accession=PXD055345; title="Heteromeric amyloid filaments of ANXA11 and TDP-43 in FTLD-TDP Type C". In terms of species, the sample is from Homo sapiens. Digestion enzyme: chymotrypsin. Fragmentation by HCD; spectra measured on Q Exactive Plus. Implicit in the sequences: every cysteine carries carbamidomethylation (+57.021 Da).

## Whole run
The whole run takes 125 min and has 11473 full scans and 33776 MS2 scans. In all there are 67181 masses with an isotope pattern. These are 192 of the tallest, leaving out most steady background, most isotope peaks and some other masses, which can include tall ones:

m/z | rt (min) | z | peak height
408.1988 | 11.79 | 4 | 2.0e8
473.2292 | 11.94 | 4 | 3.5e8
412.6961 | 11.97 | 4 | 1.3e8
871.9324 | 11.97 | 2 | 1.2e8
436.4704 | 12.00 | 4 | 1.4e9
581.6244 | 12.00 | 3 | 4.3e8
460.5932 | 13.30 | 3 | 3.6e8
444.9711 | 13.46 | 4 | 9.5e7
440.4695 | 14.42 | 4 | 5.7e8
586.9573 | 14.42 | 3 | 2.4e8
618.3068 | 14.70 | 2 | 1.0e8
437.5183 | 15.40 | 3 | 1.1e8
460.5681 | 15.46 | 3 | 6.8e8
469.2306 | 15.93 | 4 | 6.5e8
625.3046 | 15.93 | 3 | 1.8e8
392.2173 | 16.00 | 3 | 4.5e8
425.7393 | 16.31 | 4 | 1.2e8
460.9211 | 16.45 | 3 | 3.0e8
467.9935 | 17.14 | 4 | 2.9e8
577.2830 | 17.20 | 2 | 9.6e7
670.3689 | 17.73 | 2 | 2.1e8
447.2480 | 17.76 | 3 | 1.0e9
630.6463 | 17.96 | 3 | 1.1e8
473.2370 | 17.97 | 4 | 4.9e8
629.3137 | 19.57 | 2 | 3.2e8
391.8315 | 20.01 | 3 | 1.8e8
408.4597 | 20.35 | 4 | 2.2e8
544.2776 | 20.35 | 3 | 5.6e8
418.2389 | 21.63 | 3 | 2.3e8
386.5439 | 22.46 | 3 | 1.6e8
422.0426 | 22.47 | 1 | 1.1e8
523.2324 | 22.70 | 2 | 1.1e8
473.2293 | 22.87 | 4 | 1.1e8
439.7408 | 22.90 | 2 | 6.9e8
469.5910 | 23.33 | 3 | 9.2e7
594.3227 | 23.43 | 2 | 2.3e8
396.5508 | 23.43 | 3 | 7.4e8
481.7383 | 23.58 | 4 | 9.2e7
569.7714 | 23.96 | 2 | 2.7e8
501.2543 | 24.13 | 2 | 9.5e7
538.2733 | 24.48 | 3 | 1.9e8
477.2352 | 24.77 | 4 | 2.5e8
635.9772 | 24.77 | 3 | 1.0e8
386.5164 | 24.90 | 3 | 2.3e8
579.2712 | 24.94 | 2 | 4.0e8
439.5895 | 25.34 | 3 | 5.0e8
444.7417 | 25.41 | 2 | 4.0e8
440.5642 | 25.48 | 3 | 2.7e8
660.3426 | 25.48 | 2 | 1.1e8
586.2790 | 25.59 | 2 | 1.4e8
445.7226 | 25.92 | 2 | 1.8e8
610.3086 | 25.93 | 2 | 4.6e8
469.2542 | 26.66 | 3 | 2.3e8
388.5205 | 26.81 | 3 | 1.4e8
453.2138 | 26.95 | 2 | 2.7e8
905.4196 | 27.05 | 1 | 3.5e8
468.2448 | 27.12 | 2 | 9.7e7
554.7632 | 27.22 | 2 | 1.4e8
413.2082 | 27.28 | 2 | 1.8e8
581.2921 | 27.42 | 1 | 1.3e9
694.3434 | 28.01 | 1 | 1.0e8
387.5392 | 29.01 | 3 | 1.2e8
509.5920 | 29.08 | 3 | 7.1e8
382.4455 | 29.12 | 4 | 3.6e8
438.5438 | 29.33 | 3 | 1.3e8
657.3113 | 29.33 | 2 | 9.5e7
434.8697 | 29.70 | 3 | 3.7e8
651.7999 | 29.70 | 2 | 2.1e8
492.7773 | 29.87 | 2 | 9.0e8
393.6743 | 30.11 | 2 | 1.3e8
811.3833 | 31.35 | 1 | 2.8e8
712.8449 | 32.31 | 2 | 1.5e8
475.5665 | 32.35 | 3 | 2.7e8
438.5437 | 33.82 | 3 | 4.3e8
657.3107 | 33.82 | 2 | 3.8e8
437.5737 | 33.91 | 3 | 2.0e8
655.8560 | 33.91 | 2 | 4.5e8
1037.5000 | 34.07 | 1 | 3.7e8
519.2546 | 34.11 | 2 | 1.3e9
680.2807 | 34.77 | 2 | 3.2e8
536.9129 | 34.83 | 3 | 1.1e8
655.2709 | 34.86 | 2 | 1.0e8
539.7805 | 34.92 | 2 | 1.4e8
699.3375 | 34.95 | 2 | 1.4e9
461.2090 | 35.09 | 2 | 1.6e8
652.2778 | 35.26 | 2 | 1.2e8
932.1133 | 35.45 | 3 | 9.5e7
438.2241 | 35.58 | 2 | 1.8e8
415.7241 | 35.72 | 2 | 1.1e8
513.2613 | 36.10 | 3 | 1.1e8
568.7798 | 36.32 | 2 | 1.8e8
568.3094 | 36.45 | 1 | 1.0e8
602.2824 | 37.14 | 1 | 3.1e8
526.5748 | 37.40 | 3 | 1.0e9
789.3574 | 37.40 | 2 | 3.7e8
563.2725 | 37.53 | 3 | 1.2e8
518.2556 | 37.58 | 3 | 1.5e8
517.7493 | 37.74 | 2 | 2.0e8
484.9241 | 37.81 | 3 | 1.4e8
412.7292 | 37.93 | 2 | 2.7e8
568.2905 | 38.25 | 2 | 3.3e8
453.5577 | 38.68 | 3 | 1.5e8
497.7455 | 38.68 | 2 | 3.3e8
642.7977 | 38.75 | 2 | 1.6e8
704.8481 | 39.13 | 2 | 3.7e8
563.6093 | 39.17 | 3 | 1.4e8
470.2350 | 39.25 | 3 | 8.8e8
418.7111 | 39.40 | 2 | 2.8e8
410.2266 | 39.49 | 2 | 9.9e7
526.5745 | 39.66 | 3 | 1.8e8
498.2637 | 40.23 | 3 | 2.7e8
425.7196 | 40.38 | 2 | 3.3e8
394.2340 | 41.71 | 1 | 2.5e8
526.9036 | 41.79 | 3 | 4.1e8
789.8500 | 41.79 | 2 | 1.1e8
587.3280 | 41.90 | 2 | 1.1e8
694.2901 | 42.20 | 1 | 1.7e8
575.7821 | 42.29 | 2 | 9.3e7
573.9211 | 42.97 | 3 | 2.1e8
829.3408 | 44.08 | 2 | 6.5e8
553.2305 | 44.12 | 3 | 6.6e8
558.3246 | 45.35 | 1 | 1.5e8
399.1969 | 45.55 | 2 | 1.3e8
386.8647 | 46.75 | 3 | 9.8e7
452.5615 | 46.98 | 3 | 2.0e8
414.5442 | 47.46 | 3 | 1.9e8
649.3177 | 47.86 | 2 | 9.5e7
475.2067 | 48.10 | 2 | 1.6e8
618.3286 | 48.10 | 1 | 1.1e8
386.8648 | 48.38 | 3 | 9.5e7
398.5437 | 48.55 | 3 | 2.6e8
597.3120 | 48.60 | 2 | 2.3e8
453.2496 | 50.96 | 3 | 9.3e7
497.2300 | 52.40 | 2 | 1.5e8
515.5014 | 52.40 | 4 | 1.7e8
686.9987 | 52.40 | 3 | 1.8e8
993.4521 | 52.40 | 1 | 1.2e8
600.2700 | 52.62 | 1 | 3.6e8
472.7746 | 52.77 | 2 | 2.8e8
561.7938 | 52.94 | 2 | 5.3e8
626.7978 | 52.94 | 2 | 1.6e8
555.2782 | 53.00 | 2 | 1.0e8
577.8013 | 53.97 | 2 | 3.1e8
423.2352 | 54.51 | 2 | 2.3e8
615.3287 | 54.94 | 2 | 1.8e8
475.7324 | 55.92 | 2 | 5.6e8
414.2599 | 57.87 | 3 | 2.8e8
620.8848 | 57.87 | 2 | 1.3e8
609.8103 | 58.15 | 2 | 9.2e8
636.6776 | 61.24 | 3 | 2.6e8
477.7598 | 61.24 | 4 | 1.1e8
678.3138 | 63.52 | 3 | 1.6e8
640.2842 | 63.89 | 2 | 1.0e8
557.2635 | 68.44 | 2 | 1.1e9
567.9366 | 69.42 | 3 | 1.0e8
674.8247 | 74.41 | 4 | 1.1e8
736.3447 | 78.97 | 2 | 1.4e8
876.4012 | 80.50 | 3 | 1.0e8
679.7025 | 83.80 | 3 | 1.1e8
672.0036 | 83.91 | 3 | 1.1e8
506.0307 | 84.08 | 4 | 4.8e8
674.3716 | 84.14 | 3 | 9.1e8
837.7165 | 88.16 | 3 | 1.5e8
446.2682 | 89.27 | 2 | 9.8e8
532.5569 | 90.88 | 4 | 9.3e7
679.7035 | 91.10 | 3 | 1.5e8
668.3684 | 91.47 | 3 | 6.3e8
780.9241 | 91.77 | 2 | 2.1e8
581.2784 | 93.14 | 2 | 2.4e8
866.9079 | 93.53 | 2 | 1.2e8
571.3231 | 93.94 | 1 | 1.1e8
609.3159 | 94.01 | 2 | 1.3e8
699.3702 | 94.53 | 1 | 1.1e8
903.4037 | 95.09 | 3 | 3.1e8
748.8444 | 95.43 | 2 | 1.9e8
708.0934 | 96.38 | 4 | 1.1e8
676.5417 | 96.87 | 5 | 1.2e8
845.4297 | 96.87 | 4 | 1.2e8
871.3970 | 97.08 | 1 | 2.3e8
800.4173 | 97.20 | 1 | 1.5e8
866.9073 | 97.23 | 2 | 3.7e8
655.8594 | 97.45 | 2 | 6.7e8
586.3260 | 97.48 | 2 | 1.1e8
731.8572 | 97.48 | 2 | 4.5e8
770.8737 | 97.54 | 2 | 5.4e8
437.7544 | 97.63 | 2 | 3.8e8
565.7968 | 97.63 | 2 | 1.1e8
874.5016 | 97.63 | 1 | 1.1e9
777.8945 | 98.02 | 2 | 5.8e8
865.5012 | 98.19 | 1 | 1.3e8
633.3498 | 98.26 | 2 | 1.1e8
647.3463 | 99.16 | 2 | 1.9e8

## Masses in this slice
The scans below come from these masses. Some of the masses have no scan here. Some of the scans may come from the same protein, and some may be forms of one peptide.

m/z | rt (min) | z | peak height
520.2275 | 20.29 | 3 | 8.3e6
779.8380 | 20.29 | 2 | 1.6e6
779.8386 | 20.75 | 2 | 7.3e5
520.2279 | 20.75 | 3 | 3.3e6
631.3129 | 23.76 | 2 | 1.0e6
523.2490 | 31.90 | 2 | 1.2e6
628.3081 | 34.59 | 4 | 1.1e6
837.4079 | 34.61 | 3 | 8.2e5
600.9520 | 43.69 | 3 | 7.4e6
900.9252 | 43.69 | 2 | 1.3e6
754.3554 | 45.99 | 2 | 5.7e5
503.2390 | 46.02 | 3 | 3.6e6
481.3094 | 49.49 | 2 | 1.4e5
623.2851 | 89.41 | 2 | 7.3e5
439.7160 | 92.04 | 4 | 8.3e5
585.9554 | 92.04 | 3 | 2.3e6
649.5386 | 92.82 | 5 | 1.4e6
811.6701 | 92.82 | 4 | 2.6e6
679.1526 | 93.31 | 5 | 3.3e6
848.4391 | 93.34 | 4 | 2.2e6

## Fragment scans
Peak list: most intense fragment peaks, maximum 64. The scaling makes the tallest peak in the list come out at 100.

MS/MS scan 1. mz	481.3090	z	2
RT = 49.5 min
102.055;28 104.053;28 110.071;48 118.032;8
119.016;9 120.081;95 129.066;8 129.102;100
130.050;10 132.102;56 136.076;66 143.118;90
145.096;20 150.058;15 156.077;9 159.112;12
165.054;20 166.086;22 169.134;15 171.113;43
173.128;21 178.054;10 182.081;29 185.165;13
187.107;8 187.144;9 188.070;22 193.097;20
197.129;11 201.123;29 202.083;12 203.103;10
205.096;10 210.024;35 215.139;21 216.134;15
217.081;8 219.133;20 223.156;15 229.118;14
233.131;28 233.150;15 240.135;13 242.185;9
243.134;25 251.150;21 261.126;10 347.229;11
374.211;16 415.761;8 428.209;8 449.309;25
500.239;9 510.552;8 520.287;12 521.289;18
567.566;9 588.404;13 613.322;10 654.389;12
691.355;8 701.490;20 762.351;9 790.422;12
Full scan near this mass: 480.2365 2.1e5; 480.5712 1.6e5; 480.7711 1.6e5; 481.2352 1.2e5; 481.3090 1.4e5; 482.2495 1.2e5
Annotated peaks:
ion	m/z
y1 +L	132.102
y2 +T	233.150
y5 +KVK	588.404
y6 +I	701.490
b2 +M[Oxidation]L	261.126
b3 +I	374.211
b7++	415.761
y2-H2O	215.139
b2-CH4SO	197.129
a2	233.131
parent-CH4SO++	449.309
imm(M)	104.053
Call: M[Oxidation]LIKVKTL (prob. 0.95)
Protein: Ubiquitin-like protein NEDD8 (NEDD8, Q15843)

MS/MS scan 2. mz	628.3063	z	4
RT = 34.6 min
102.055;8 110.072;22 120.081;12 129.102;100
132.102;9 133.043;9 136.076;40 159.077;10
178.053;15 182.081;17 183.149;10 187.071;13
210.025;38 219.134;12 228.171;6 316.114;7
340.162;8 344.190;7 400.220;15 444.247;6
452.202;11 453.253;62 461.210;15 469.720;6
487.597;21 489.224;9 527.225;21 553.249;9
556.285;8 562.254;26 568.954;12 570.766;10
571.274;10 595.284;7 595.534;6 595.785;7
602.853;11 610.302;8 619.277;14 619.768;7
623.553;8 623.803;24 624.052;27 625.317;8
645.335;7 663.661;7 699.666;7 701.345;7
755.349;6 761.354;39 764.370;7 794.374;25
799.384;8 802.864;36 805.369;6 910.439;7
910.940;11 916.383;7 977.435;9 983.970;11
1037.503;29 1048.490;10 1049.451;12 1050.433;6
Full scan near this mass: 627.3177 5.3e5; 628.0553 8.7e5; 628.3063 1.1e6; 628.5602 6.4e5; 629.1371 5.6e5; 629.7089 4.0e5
Annotated peaks:
ion	m/z
y1 +L	132.102
y2 +S	219.134
y7++	453.253
y12+++	487.597
y14+++ +ED	568.954
y15++ +D	910.439
y16++ +F	983.970
y17++ +E	1048.490
y19+++ +GE	761.354
y20+++ +V	794.374
b2 +KV	228.171
b7	805.369
b9 +ED	1049.451
b14++	802.864
b19+++	764.370
y7-H2O++	444.247
parent-H2O++++	623.553
parent-NH3++++	623.803
GEE internal	316.114
imm(E)	102.055
imm(F)	120.081
imm(C(cam))	133.043
parent-NH3++++ isotope	624.052
y15++ isotope	910.940
Call: KVGEEFDEDNRGLDNRKCKSL picked at isotope +1 (prob. 0.99)
Protein: Retinoid-binding protein 7 (RBP7, Q96R05)

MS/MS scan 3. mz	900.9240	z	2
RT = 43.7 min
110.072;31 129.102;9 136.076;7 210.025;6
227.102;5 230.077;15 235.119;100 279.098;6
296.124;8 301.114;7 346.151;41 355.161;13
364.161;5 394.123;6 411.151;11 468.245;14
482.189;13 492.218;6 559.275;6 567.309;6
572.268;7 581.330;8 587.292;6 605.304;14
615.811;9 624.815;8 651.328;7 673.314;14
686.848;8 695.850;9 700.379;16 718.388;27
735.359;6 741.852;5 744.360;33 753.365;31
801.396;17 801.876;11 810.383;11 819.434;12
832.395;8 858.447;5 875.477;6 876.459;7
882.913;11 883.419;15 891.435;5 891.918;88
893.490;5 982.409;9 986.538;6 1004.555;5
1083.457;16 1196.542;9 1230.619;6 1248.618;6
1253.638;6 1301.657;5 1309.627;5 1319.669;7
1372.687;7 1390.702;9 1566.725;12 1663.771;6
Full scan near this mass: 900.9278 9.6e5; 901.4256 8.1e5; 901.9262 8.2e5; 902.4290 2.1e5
Annotated peaks:
ion	m/z
y2 +NY	296.124
y3 +N[Deamidated]	411.151
y4 +A	482.189
y9	982.409
y10 +T	1083.457
y11 +I	1196.542
y12 +L	1309.627
y14 +EQ	1566.725
y15 +P	1663.771
y15++	832.395
b2 +HP	235.119
b3 +E	364.161
b4 +Q	492.218
b5 +L	605.304
b6 +I	718.388
b7 +T	819.434
b8 +G	876.459
b9 +K	1004.555
b11 +ED	1248.618
b11++	624.815
b12 +A	1319.669
b13 +A	1390.702
b13++	695.850
b14++ +N[Deamidated]	753.365
b15++ +N	810.383
y2-NH3	279.098
y3-NH3	394.123
b3-H2O	346.151
b5-H2O	587.292
b6-H2O	700.379
b8-H2O	858.447
b9-H2O	986.538
b11-H2O	1230.619
b11-H2O++	615.811
b12-H2O	1301.657
b12-H2O++	651.328
b13-H2O	1372.687
b13-H2O++	686.848
b14-H2O++	744.360
b15-NH3++	801.876
parent-H2O++	891.918
PE internal	227.102
N[Deamidated]N internal	230.077
AN[Deamidated]N internal	301.114
PEQ internal	355.161
PEQL internal	468.245
PEQLI internal	581.330
imm(H)	110.072
imm(Y)	136.076
Call: HPEQLITGKEDAAN[Deamidated]NY (prob. 0.98)
Protein: Tubulin alpha-1A chain (TUBA1A, Q71U36) (or a close relative)

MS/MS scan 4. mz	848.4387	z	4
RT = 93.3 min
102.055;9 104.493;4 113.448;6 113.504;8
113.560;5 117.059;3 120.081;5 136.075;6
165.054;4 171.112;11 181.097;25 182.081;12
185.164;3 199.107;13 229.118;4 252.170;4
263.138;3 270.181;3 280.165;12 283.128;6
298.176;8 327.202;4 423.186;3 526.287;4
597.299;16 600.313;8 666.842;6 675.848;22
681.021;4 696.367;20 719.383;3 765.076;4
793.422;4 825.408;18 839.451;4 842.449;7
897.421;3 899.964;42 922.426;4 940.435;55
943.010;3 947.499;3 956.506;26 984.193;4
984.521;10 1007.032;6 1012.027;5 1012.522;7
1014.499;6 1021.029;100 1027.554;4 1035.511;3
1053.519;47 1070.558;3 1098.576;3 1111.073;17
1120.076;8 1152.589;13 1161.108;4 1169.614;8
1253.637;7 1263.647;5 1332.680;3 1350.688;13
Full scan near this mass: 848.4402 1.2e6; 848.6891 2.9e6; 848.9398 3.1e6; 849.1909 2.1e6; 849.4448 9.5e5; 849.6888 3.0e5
Annotated peaks:
ion	m/z
y1 +Y	182.081
y2 +T	283.128
y5 +RTG	597.299
y6 +V	696.367
y7 +E	825.408
y8 +D	940.435
y9 +I	1053.519
y10 +V	1152.589
y11 +T	1253.637
y12 +P	1350.688
y12++	675.848
b10	1014.499
b14++	719.383
b16++ +FV	842.449
b17++ +D	899.964
b17+++	600.313
b18++ +L	956.506
b19++ +E	1021.029
b19+++	681.021
b21++ +PT	1120.076
b22++ +V	1169.614
b27+++	984.193
b30+++ +TGT	1070.558
y4-H2O	423.186
y8-H2O	922.426
y9-H2O	1035.511
y12-H2O	1332.680
y12-H2O++	666.842
b9-H2O	897.421
b18-H2O++	947.499
b19-H2O++	1012.027
b19-NH3++	1012.522
b21-H2O++	1111.073
b22-NH3++	1161.108
AV internal	171.112
PT-H2O internal	181.097
PT internal	199.107
DL internal	229.118
PTV-H2O internal	280.165
PTV internal	298.176
PTVID internal	526.287
imm(E)	102.055
imm(F)	120.081
imm(Y)	136.075
b27+++ isotope	984.521
Call: FSETGAGKHVPRAVFVDLEPTVIDEVRTGTY (prob. 0.99)
Protein: Tubulin alpha-1A chain (TUBA1A, Q71U36) (or a close relative)

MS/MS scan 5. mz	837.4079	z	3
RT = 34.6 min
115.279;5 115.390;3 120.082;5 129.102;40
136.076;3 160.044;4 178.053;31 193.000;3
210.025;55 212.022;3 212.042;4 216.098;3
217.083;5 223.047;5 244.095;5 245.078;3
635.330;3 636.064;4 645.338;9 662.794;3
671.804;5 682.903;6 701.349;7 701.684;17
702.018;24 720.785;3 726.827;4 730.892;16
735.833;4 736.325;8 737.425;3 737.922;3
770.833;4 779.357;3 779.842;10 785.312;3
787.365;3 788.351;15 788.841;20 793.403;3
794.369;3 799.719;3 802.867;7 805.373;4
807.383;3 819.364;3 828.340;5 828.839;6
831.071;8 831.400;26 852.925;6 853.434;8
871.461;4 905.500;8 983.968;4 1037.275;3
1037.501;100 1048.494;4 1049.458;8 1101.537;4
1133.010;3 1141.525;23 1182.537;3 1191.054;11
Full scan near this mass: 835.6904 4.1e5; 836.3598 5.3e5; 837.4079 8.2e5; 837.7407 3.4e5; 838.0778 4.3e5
Annotated peaks:
ion	m/z
y7	905.500
y12++	730.892
y14++ +ED	852.925
y16++ +FD	983.968
y17++ +E	1048.494
y19++ +GE	1141.525
y20++ +V	1191.054
b7	805.373
b14++	802.867
y19-NH3++	1133.010
y20-NH3++	1182.537
b7-H2O	787.365
b7-NH3	788.351
parent-H2O+++	831.071
parent-NH3+++	831.400
imm(F)	120.082
y14++ isotope	853.434
Call: KVGEEFDEDNRGLDNRKCKSL picked at isotope +1 (prob. 0.90)
Protein: Retinoid-binding protein 7 (RBP7, Q96R05)

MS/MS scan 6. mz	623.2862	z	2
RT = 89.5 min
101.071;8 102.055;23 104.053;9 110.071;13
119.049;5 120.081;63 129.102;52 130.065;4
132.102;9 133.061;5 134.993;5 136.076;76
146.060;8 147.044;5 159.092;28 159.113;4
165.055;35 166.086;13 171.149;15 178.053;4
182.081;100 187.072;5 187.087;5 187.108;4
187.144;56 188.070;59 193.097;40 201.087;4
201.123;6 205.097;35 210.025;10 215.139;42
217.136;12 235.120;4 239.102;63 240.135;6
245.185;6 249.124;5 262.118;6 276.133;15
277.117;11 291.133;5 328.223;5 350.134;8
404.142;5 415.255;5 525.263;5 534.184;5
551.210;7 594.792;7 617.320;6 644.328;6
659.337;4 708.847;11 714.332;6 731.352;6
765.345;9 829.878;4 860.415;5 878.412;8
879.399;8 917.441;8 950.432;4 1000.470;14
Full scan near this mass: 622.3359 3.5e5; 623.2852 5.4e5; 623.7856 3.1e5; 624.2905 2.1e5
Annotated peaks:
ion	m/z
y1 +Y	182.081
y2 +G	239.102
b2 +TL	215.139
b3 +L	328.223
b4 +S	415.255
b6 +SD	617.320
b7 +N	731.352
y3-H2O	350.134
b7-NH3	714.332
b8-H2O	860.415
a2	187.144
EG internal	187.072
LS internal	201.123
FE-CO internal	249.124
NF internal	262.118
FE internal	277.117
SSDN internal	404.142
imm(E)	102.055
imm(F)	120.081
imm(Y)	136.076
Call: TLLSSDNFEGY (prob. 0.99)
Protein: Retinoid-binding protein 7 (RBP7, Q96R05)

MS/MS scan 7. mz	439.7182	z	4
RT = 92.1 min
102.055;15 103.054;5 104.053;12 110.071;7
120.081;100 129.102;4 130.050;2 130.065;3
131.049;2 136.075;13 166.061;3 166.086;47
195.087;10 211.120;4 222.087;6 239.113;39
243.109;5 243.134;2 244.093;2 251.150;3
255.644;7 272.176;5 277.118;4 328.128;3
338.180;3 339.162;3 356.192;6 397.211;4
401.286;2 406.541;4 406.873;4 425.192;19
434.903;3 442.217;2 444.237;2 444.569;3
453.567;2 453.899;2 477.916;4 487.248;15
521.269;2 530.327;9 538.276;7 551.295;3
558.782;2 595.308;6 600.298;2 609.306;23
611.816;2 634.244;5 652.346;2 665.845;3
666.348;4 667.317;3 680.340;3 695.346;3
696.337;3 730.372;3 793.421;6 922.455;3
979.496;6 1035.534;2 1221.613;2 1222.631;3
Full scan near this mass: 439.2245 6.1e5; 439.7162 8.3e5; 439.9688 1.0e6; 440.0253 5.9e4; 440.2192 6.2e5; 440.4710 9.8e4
Annotated peaks:
ion	m/z
y1 +F	166.086
b2 +TH	239.113
b3 +W	425.192
b4 +I	538.276
b5 +E	667.317
b10++	609.306
b10+++	406.541
b11++ +L	665.845
b11+++	444.237
b12++ +E	730.372
b12+++	487.248
b10-H2O++	600.298
a2	211.120
IE internal	243.134
LH internal	251.150
imm(E)	102.055
imm(M)	104.053
imm(H)	110.071
imm(F)	120.081
b10+++ isotope	406.873
b11+++ isotope	444.569
b11++ isotope	666.348
Call: THWIEGDKLHLEMF (prob. 0.99)
Protein: Retinoid-binding protein 7 (RBP7, Q96R05)

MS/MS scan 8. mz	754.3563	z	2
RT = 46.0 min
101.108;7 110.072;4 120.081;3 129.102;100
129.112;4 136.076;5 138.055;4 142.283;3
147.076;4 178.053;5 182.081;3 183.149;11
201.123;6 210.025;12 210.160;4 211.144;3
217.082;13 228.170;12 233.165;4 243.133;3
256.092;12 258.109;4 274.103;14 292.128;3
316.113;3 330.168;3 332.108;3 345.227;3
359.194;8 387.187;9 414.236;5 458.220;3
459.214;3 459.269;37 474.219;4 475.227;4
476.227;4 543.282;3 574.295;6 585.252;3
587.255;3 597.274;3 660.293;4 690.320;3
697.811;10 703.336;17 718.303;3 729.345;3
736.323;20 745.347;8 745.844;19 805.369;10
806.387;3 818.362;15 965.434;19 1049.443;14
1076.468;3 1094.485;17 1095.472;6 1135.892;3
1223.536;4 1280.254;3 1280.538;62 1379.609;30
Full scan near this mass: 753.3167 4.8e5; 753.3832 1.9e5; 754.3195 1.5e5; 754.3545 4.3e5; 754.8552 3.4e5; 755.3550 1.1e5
Annotated peaks:
ion	m/z
y3 +RGL	345.227
y4 +N	459.269
y5 +D	574.295
y6 +E	703.336
y7 +D	818.362
y8 +F	965.434
y9 +E	1094.485
y10 +E	1223.536
y11 +G	1280.538
y12 +V	1379.609
y12++	690.320
b2 +KV	228.170
b4 +GE	414.236
b5 +E	543.282
b7 +FD	805.369
b9 +ED	1049.443
b11++ +NR	660.293
y8-H2O++	474.219
y9-H2O	1076.468
b2-H2O	210.160
b2-NH3	211.144
a1	101.108
parent-H2O++	745.347
parent-NH3++	745.844
GEE internal	316.113
imm(F)	120.081
imm(R)	129.112
Call: KVGEEFDEDNRGL (prob. 0.99)
Protein: Retinoid-binding protein 7 (RBP7, Q96R05)

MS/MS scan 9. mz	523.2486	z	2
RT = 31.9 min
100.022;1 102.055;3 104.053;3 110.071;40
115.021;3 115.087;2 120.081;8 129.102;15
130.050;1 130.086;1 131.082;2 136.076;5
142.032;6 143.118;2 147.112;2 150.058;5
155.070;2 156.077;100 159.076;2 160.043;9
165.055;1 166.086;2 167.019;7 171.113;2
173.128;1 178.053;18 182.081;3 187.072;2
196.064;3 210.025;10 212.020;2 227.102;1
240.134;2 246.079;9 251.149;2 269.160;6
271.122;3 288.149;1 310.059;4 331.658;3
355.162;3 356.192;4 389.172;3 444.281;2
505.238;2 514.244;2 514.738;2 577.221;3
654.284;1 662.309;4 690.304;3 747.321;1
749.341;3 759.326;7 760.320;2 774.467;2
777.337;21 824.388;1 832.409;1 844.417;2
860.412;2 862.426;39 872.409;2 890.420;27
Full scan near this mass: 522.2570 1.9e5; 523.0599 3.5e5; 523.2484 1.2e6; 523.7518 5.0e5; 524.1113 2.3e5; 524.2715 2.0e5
Annotated peaks:
ion	m/z
y1 +H	156.077
y2 +I	269.160
y3 +S	356.192
b2 +MR	288.149
b4 +EC	577.221
b5 +I	690.304
b6 +S	777.337
b6++	389.172
b7 +I	890.420
y2-H2O	251.149
b2-NH3	271.122
b6-H2O	759.326
b7-H2O	872.409
a5	662.309
a6	749.341
a7	862.426
parent-H2O++	514.244
parent-NH3++	514.738
imm(E)	102.055
imm(M)	104.053
imm(H)	110.071
Call: MRECISIH (prob. 0.85) or MRECLSIH (prob. 0.15)
The I/L forms fit the peaks equally well.
Protein: Tubulin alpha-1A chain (TUBA1A, Q71U36) (or a close relative)

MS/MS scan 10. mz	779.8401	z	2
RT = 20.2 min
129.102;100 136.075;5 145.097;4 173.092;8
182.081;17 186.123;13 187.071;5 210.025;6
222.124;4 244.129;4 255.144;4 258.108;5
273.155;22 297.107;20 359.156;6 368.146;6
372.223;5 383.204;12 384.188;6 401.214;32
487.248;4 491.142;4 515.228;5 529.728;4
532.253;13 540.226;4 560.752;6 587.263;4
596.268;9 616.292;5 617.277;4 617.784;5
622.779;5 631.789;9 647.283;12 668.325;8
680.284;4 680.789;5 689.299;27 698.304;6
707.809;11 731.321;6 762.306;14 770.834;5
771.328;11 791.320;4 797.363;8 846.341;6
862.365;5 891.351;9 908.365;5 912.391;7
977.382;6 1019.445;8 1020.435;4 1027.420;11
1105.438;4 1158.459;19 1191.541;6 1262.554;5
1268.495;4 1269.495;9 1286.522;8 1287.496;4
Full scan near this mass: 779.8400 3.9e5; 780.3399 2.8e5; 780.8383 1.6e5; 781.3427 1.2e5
Annotated peaks:
ion	m/z
y1 +Y	182.081
y2 +D	297.107
y3 +A	368.146
y5 +TA	540.226
y6 +K	668.325
y7 +E	797.363
y8 +D	912.391
y9 +N[Deamidated]	1027.420
y10 +M	1158.459
y11 +Q	1286.522
y12++ +K	707.809
b3 +SGK	273.155
b4 +Q	401.214
b5 +M	532.253
b6 +N[Deamidated]	647.283
b7 +D	762.306
b8 +E	891.351
b9 +K	1019.445
b10++ +T	560.752
b11 +A	1191.541
b11++	596.268
b12 +A	1262.554
b12++	631.789
b13++ +D	689.299
y11-H2O	1268.495
y11-NH3	1269.495
b3-H2O	255.144
b4-H2O	383.204
b4-NH3	384.188
b5-NH3	515.228
b11-H2O++	587.263
b12-H2O++	622.779
b13-NH3++	680.789
parent-H2O++	770.834
parent-NH3++	771.328
TA-CO internal	145.097
TA internal	173.092
GK internal	186.123
AD internal	187.071
TAA internal	244.129
AAD internal	258.108
TAAD internal	359.156
KTAA internal	372.223
MN[Deamidated]DE internal	491.142
imm(Y)	136.075
Call: SGKQMN[Deamidated]DEKTAADY (prob. 0.99)
Protein: Ubiquitin-like protein NEDD8 (NEDD8, Q15843)

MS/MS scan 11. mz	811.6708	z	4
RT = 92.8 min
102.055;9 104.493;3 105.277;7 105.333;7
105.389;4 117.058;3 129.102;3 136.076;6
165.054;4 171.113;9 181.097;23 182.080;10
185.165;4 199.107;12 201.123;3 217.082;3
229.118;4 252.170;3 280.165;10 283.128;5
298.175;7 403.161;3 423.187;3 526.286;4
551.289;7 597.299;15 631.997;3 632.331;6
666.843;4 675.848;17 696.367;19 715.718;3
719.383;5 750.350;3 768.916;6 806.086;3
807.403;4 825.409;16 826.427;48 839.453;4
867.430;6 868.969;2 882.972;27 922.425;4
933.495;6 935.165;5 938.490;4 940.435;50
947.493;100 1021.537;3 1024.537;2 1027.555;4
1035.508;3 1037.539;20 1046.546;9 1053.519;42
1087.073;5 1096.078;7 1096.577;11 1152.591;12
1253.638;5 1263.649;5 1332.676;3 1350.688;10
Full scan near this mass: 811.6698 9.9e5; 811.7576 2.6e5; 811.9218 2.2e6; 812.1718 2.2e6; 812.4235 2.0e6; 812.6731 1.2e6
Relative to scan 4, the neutral mass is about 147.07 Da lighter. The peaks in common include scan 4's y6, y7, y8, y9, y10, y11, y12 and y12++. Shifted by that mass, divided by the ion's charge: scan 4's b10 to 867.430 (b9 here), b16++ to 768.916 (b15++ here), b17++ to 826.427 (b16++ here), b17+++ to 551.289 (b16+++ here), b18++ to 882.972 (b17++ here).
Annotated peaks:
ion	m/z
y1 +Y	182.080
y2 +T	283.128
y5 +RTG	597.299
y6 +V	696.367
y7 +E	825.409
y8 +D	940.435
y9 +I	1053.519
y10 +V	1152.591
y11 +T	1253.638
y12 +P	1350.688
y12++	675.848
y25+++	933.495
b2 +SE	217.082
b9	867.430
b14++	719.383
b15++ +V	768.916
b16++ +D	826.427
b16+++	551.289
b17++ +L	882.972
b18++ +E	947.493
b18+++	631.997
b20++ +PT	1046.546
b21++ +V	1096.078
b26+++	935.165
b29+++ +TGT	1021.537
y4-H2O	423.187
y8-H2O	922.425
y9-H2O	1035.508
y12-H2O	1332.676
y12-H2O++	666.843
b8-H2O	750.350
b18-H2O++	938.490
b20-H2O++	1037.539
b21-H2O++	1087.073
AV internal	171.113
PT-H2O internal	181.097
PT internal	199.107
TV internal	201.123
DL internal	229.118
PTV-H2O internal	280.165
PTV internal	298.175
PTVID internal	526.286
imm(E)	102.055
imm(Y)	136.076
b18+++ isotope	632.331
b21++ isotope	1096.577
Call: SETGAGKHVPRAVFVDLEPTVIDEVRTGTY (prob. 0.99)
Protein: Tubulin alpha-1A chain (TUBA1A, Q71U36) (or a close relative)

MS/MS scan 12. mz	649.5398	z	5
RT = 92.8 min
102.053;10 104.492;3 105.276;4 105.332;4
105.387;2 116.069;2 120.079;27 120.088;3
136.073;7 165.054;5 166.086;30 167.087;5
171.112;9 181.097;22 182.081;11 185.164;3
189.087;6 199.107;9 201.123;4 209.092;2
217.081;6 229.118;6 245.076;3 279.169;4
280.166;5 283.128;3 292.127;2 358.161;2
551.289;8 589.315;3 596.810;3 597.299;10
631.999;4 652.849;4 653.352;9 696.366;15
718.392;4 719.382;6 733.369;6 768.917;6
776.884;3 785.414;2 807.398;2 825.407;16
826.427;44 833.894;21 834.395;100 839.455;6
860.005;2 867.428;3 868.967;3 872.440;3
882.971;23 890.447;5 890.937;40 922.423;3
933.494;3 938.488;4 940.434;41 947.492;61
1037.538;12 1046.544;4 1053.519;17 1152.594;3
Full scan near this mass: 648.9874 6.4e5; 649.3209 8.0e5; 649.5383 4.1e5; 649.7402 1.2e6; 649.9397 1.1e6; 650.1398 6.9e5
The same neutral mass as scan 11, at another charge and at about the same time. The peaks in common include that scan's y2, y5, y6, y7, y8, y9, y10 and y25+++.
Annotated peaks:
ion	m/z
y1 +Y	182.081
y2 +T	283.128
y5 +RTG	597.299
y6 +V	696.366
y7 +E	825.407
y8 +D	940.434
y9 +I	1053.519
y10 +V	1152.594
y25+++	933.494
b2 +SE	217.081
b9	867.428
b14++	719.382
b15++ +V	768.917
b16++ +D	826.427
b16+++	551.289
b17++ +L	882.971
b18++ +E	947.492
b18+++	631.999
b20++ +PT	1046.544
y7-H2O	807.398
y8-H2O	922.423
b18-H2O++	938.488
b20-H2O++	1037.538
a2	189.087
AV internal	171.112
PT-H2O internal	181.097
PT internal	199.107
TV internal	201.123
DL internal	229.118
DE internal	245.076
DLE internal	358.161
imm(E)	102.053
imm(F)	120.079
imm(Y)	136.073
Call: SETGAGKHVPRAVFVDLEPTVIDEVRTGTY (prob. 0.99)
Protein: Tubulin alpha-1A chain (TUBA1A, Q71U36) (or a close relative)

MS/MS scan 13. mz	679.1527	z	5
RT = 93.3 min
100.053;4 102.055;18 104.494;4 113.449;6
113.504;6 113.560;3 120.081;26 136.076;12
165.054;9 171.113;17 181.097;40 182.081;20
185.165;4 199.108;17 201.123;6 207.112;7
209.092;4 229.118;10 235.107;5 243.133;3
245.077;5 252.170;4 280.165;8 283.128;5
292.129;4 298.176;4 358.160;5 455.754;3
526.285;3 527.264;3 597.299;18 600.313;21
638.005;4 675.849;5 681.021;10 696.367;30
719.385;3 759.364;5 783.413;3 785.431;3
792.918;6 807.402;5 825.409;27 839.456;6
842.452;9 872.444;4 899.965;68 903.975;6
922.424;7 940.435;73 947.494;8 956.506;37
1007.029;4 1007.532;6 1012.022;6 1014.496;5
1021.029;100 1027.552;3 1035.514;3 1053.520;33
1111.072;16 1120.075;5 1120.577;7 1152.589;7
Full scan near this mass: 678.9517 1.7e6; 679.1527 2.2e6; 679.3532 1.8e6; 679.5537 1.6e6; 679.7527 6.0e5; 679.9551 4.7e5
Annotated peaks:
ion	m/z
y1 +Y	182.081
y2 +T	283.128
y5 +RTG	597.299
y6 +V	696.367
y7 +E	825.409
y8 +D	940.435
y9 +I	1053.520
y9++	527.264
y10 +V	1152.589
y12++ +PT	675.849
b2 +FS	235.107
b10	1014.496
b14++	719.385
b15++ +F	792.918
b16++ +V	842.452
b17++ +D	899.965
b17+++	600.313
b18++ +L	956.506
b18+++	638.005
b19++ +E	1021.029
b19+++	681.021
b21++ +PT	1120.075
y7-H2O	807.402
y8-H2O	922.424
y9-H2O	1035.514
b18-H2O++	947.494
b19-H2O++	1012.022
b21-H2O++	1111.072
a2	207.112
AV internal	171.113
PT-H2O internal	181.097
PT internal	199.108
TV internal	201.123
DL internal	229.118
LE internal	243.133
DE internal	245.077
PTV-H2O internal	280.165
PTV internal	298.176
DLE internal	358.160
PTVID internal	526.285
imm(E)	102.055
imm(F)	120.081
imm(Y)	136.076
b21++ isotope	1120.577
Call: FSETGAGKHVPRAVFVDLEPTVIDEVRTGTY picked at isotope +1 (prob. 0.99)
Protein: Tubulin alpha-1A chain (TUBA1A, Q71U36) (or a close relative)

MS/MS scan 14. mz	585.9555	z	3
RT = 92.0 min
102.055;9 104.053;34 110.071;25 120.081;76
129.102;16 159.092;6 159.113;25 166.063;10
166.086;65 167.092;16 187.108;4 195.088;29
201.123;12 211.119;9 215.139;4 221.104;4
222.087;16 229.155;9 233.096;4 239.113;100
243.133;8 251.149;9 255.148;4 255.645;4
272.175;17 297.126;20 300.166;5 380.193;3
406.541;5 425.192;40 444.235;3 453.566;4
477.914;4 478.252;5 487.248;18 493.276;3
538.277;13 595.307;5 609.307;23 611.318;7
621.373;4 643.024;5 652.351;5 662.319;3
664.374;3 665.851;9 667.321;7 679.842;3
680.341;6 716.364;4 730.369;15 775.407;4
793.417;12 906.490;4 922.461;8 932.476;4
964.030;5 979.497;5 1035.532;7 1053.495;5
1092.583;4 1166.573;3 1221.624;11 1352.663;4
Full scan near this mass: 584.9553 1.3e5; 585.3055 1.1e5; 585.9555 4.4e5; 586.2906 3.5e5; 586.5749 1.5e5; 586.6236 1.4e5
The same neutral mass as scan 7, in a different charge state and at about the same time. The peaks in common include that scan's b2, b3, b4, b5, b10++, b11++, b12++ and y1.
Annotated peaks:
ion	m/z
y1 +F	166.086
y2 +M	297.126
b2 +TH	239.113
b3 +W	425.192
b4 +I	538.277
b5 +E	667.321
b10++	609.307
b11++ +L	665.851
b12++ +E	730.369
b2-H2O	221.104
a2	211.119
IE-CO internal	215.139
IE internal	243.133
LH internal	251.149
HLE internal	380.193
LHLE internal	493.276
imm(E)	102.055
imm(M)	104.053
imm(H)	110.071
imm(F)	120.081
imm(W)	159.092
Call: THWIEGDKLHLEMF (prob. 0.99)
Protein: Retinoid-binding protein 7 (RBP7, Q96R05)

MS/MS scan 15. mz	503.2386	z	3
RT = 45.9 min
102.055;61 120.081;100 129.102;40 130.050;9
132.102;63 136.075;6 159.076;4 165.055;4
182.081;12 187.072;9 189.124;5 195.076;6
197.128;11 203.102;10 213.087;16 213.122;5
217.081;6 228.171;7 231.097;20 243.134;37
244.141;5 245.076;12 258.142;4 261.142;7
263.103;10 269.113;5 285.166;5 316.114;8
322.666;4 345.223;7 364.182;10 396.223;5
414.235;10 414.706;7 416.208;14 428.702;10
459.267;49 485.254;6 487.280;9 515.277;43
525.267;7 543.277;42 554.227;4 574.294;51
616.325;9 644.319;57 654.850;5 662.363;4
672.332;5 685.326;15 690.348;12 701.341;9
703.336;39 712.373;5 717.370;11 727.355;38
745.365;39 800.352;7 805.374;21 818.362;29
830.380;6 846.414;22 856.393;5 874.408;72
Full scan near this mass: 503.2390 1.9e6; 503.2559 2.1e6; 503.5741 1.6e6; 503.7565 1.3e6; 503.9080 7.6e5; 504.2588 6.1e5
The same neutral mass as scan 8, at another charge and at about the same time. Recurring here: that scan's b4, b5, b7, y3, y4, y5, y6 and y7.
Annotated peaks:
ion	m/z
y1 +L	132.102
y2 +G	189.124
y3 +R	345.223
y4 +N	459.267
y5 +D	574.294
y6 +E	703.336
y7 +D	818.362
b2 +KV	228.171
b4 +GE	414.235
b5 +E	543.277
b6 +F	690.348
b7 +D	805.374
y6-H2O	685.326
y7-H2O	800.352
b4-H2O	396.223
b5-H2O	525.267
b6-H2O	672.332
GE-CO internal	159.076
GE internal	187.072
DE-CO internal	217.081
DE internal	245.076
FD internal	263.103
GEE internal	316.114
imm(E)	102.055
imm(F)	120.081
Call: KVGEEFDEDNRGL (prob. 0.99)
Protein: Retinoid-binding protein 7 (RBP7, Q96R05)

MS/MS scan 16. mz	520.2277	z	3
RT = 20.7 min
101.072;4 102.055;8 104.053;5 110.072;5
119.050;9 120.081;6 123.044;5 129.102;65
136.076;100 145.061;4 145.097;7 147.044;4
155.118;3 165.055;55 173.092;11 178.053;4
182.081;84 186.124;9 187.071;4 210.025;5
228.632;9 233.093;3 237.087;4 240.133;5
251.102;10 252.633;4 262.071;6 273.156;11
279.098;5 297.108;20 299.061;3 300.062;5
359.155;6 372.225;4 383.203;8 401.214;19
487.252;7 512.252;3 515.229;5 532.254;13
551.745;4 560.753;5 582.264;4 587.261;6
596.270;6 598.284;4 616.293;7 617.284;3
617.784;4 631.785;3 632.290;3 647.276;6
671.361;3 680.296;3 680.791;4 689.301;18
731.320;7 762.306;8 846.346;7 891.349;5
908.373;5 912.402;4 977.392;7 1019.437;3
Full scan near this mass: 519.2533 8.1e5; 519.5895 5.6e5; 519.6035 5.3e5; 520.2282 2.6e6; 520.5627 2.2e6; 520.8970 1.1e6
The same neutral mass as scan 10, at another charge and at about the same time. Shared peaks include scan 10's b9, b10++, b11++, b12++, b13++, y1, y2 and y8.
Annotated peaks:
ion	m/z
y1 +Y	182.081
y2 +D	297.108
y8	912.402
b2 +SG	145.061
b3 +K	273.156
b4 +Q	401.214
b5 +M	532.254
b6 +N[Deamidated]	647.276
b7 +D	762.306
b8 +E	891.349
b9 +K	1019.437
b10++ +T	560.753
b11++ +A	596.270
b12++ +A	631.785
b13++ +D	689.301
y2-H2O	279.098
b4-H2O	383.203
b5-NH3	515.229
b10-H2O++	551.745
b11-H2O++	587.261
b13-H2O++	680.296
b13-NH3++	680.791
TA-CO internal	145.097
TA internal	173.092
GK internal	186.124
AD internal	187.071
TAAD internal	359.155
KTAA internal	372.225
imm(Q)	101.072
imm(E)	102.055
imm(M)	104.053
imm(Y)	136.076
b12++ isotope	632.290
Call: SGKQMN[Deamidated]DEKTAADY (prob. 0.99)
Protein: Ubiquitin-like protein NEDD8 (NEDD8, Q15843)

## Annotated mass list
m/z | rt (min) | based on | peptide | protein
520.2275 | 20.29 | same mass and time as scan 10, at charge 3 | SGKQMN[Deamidated]DEKTAADY | NEDD8
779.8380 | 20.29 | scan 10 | SGKQMN[Deamidated]DEKTAADY | NEDD8
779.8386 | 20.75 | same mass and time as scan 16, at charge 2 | SGKQMN[Deamidated]DEKTAADY | NEDD8
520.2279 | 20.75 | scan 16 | SGKQMN[Deamidated]DEKTAADY | NEDD8
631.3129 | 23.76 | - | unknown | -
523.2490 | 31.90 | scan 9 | MRECISIH | TUBA1A (or a close relative)
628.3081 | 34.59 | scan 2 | KVGEEFDEDNRGLDNRKCKSL picked at isotope +1 | RBP7
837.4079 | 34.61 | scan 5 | KVGEEFDEDNRGLDNRKCKSL picked at isotope +1 | RBP7
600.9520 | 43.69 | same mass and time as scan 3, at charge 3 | HPEQLITGKEDAAN[Deamidated]NY | TUBA1A (or a close relative)
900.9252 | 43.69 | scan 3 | HPEQLITGKEDAAN[Deamidated]NY | TUBA1A (or a close relative)
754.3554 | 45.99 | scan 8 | KVGEEFDEDNRGL | RBP7
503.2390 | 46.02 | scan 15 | KVGEEFDEDNRGL | RBP7
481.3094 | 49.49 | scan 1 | M[Oxidation]LIKVKTL | NEDD8
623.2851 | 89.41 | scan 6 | TLLSSDNFEGY | RBP7
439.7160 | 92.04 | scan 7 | THWIEGDKLHLEMF | RBP7
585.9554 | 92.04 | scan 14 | THWIEGDKLHLEMF | RBP7
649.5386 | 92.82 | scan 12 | SETGAGKHVPRAVFVDLEPTVIDEVRTGTY | TUBA1A (or a close relative)
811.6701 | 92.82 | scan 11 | SETGAGKHVPRAVFVDLEPTVIDEVRTGTY | TUBA1A (or a close relative)
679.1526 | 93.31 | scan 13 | FSETGAGKHVPRAVFVDLEPTVIDEVRTGTY picked at isotope +1 | TUBA1A (or a close relative)
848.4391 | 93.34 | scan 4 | FSETGAGKHVPRAVFVDLEPTVIDEVRTGTY | TUBA1A (or a close relative)

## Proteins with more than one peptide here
- Scans 1, 10 and 16: 2 peptides of Ubiquitin-like protein NEDD8 (NEDD8, Q15843). These scans cover residues 1-8 and 46-59 of its 81 residues.
- Scans 2, 5, 6, 7, 8, 14 and 15: 4 peptides of Retinoid-binding protein 7 (RBP7, Q96R05). These scans cover residues 10-20, 66-86 and 108-121 of its 134 residues.
- Scans 3, 4, 9, 11, 12 and 13: 4 peptides of Tubulin alpha-1A chain (TUBA1A, Q71U36). These scans cover residues 1-8, 53-83 and 88-103 of its 451 residues. Each could also come from a close relative.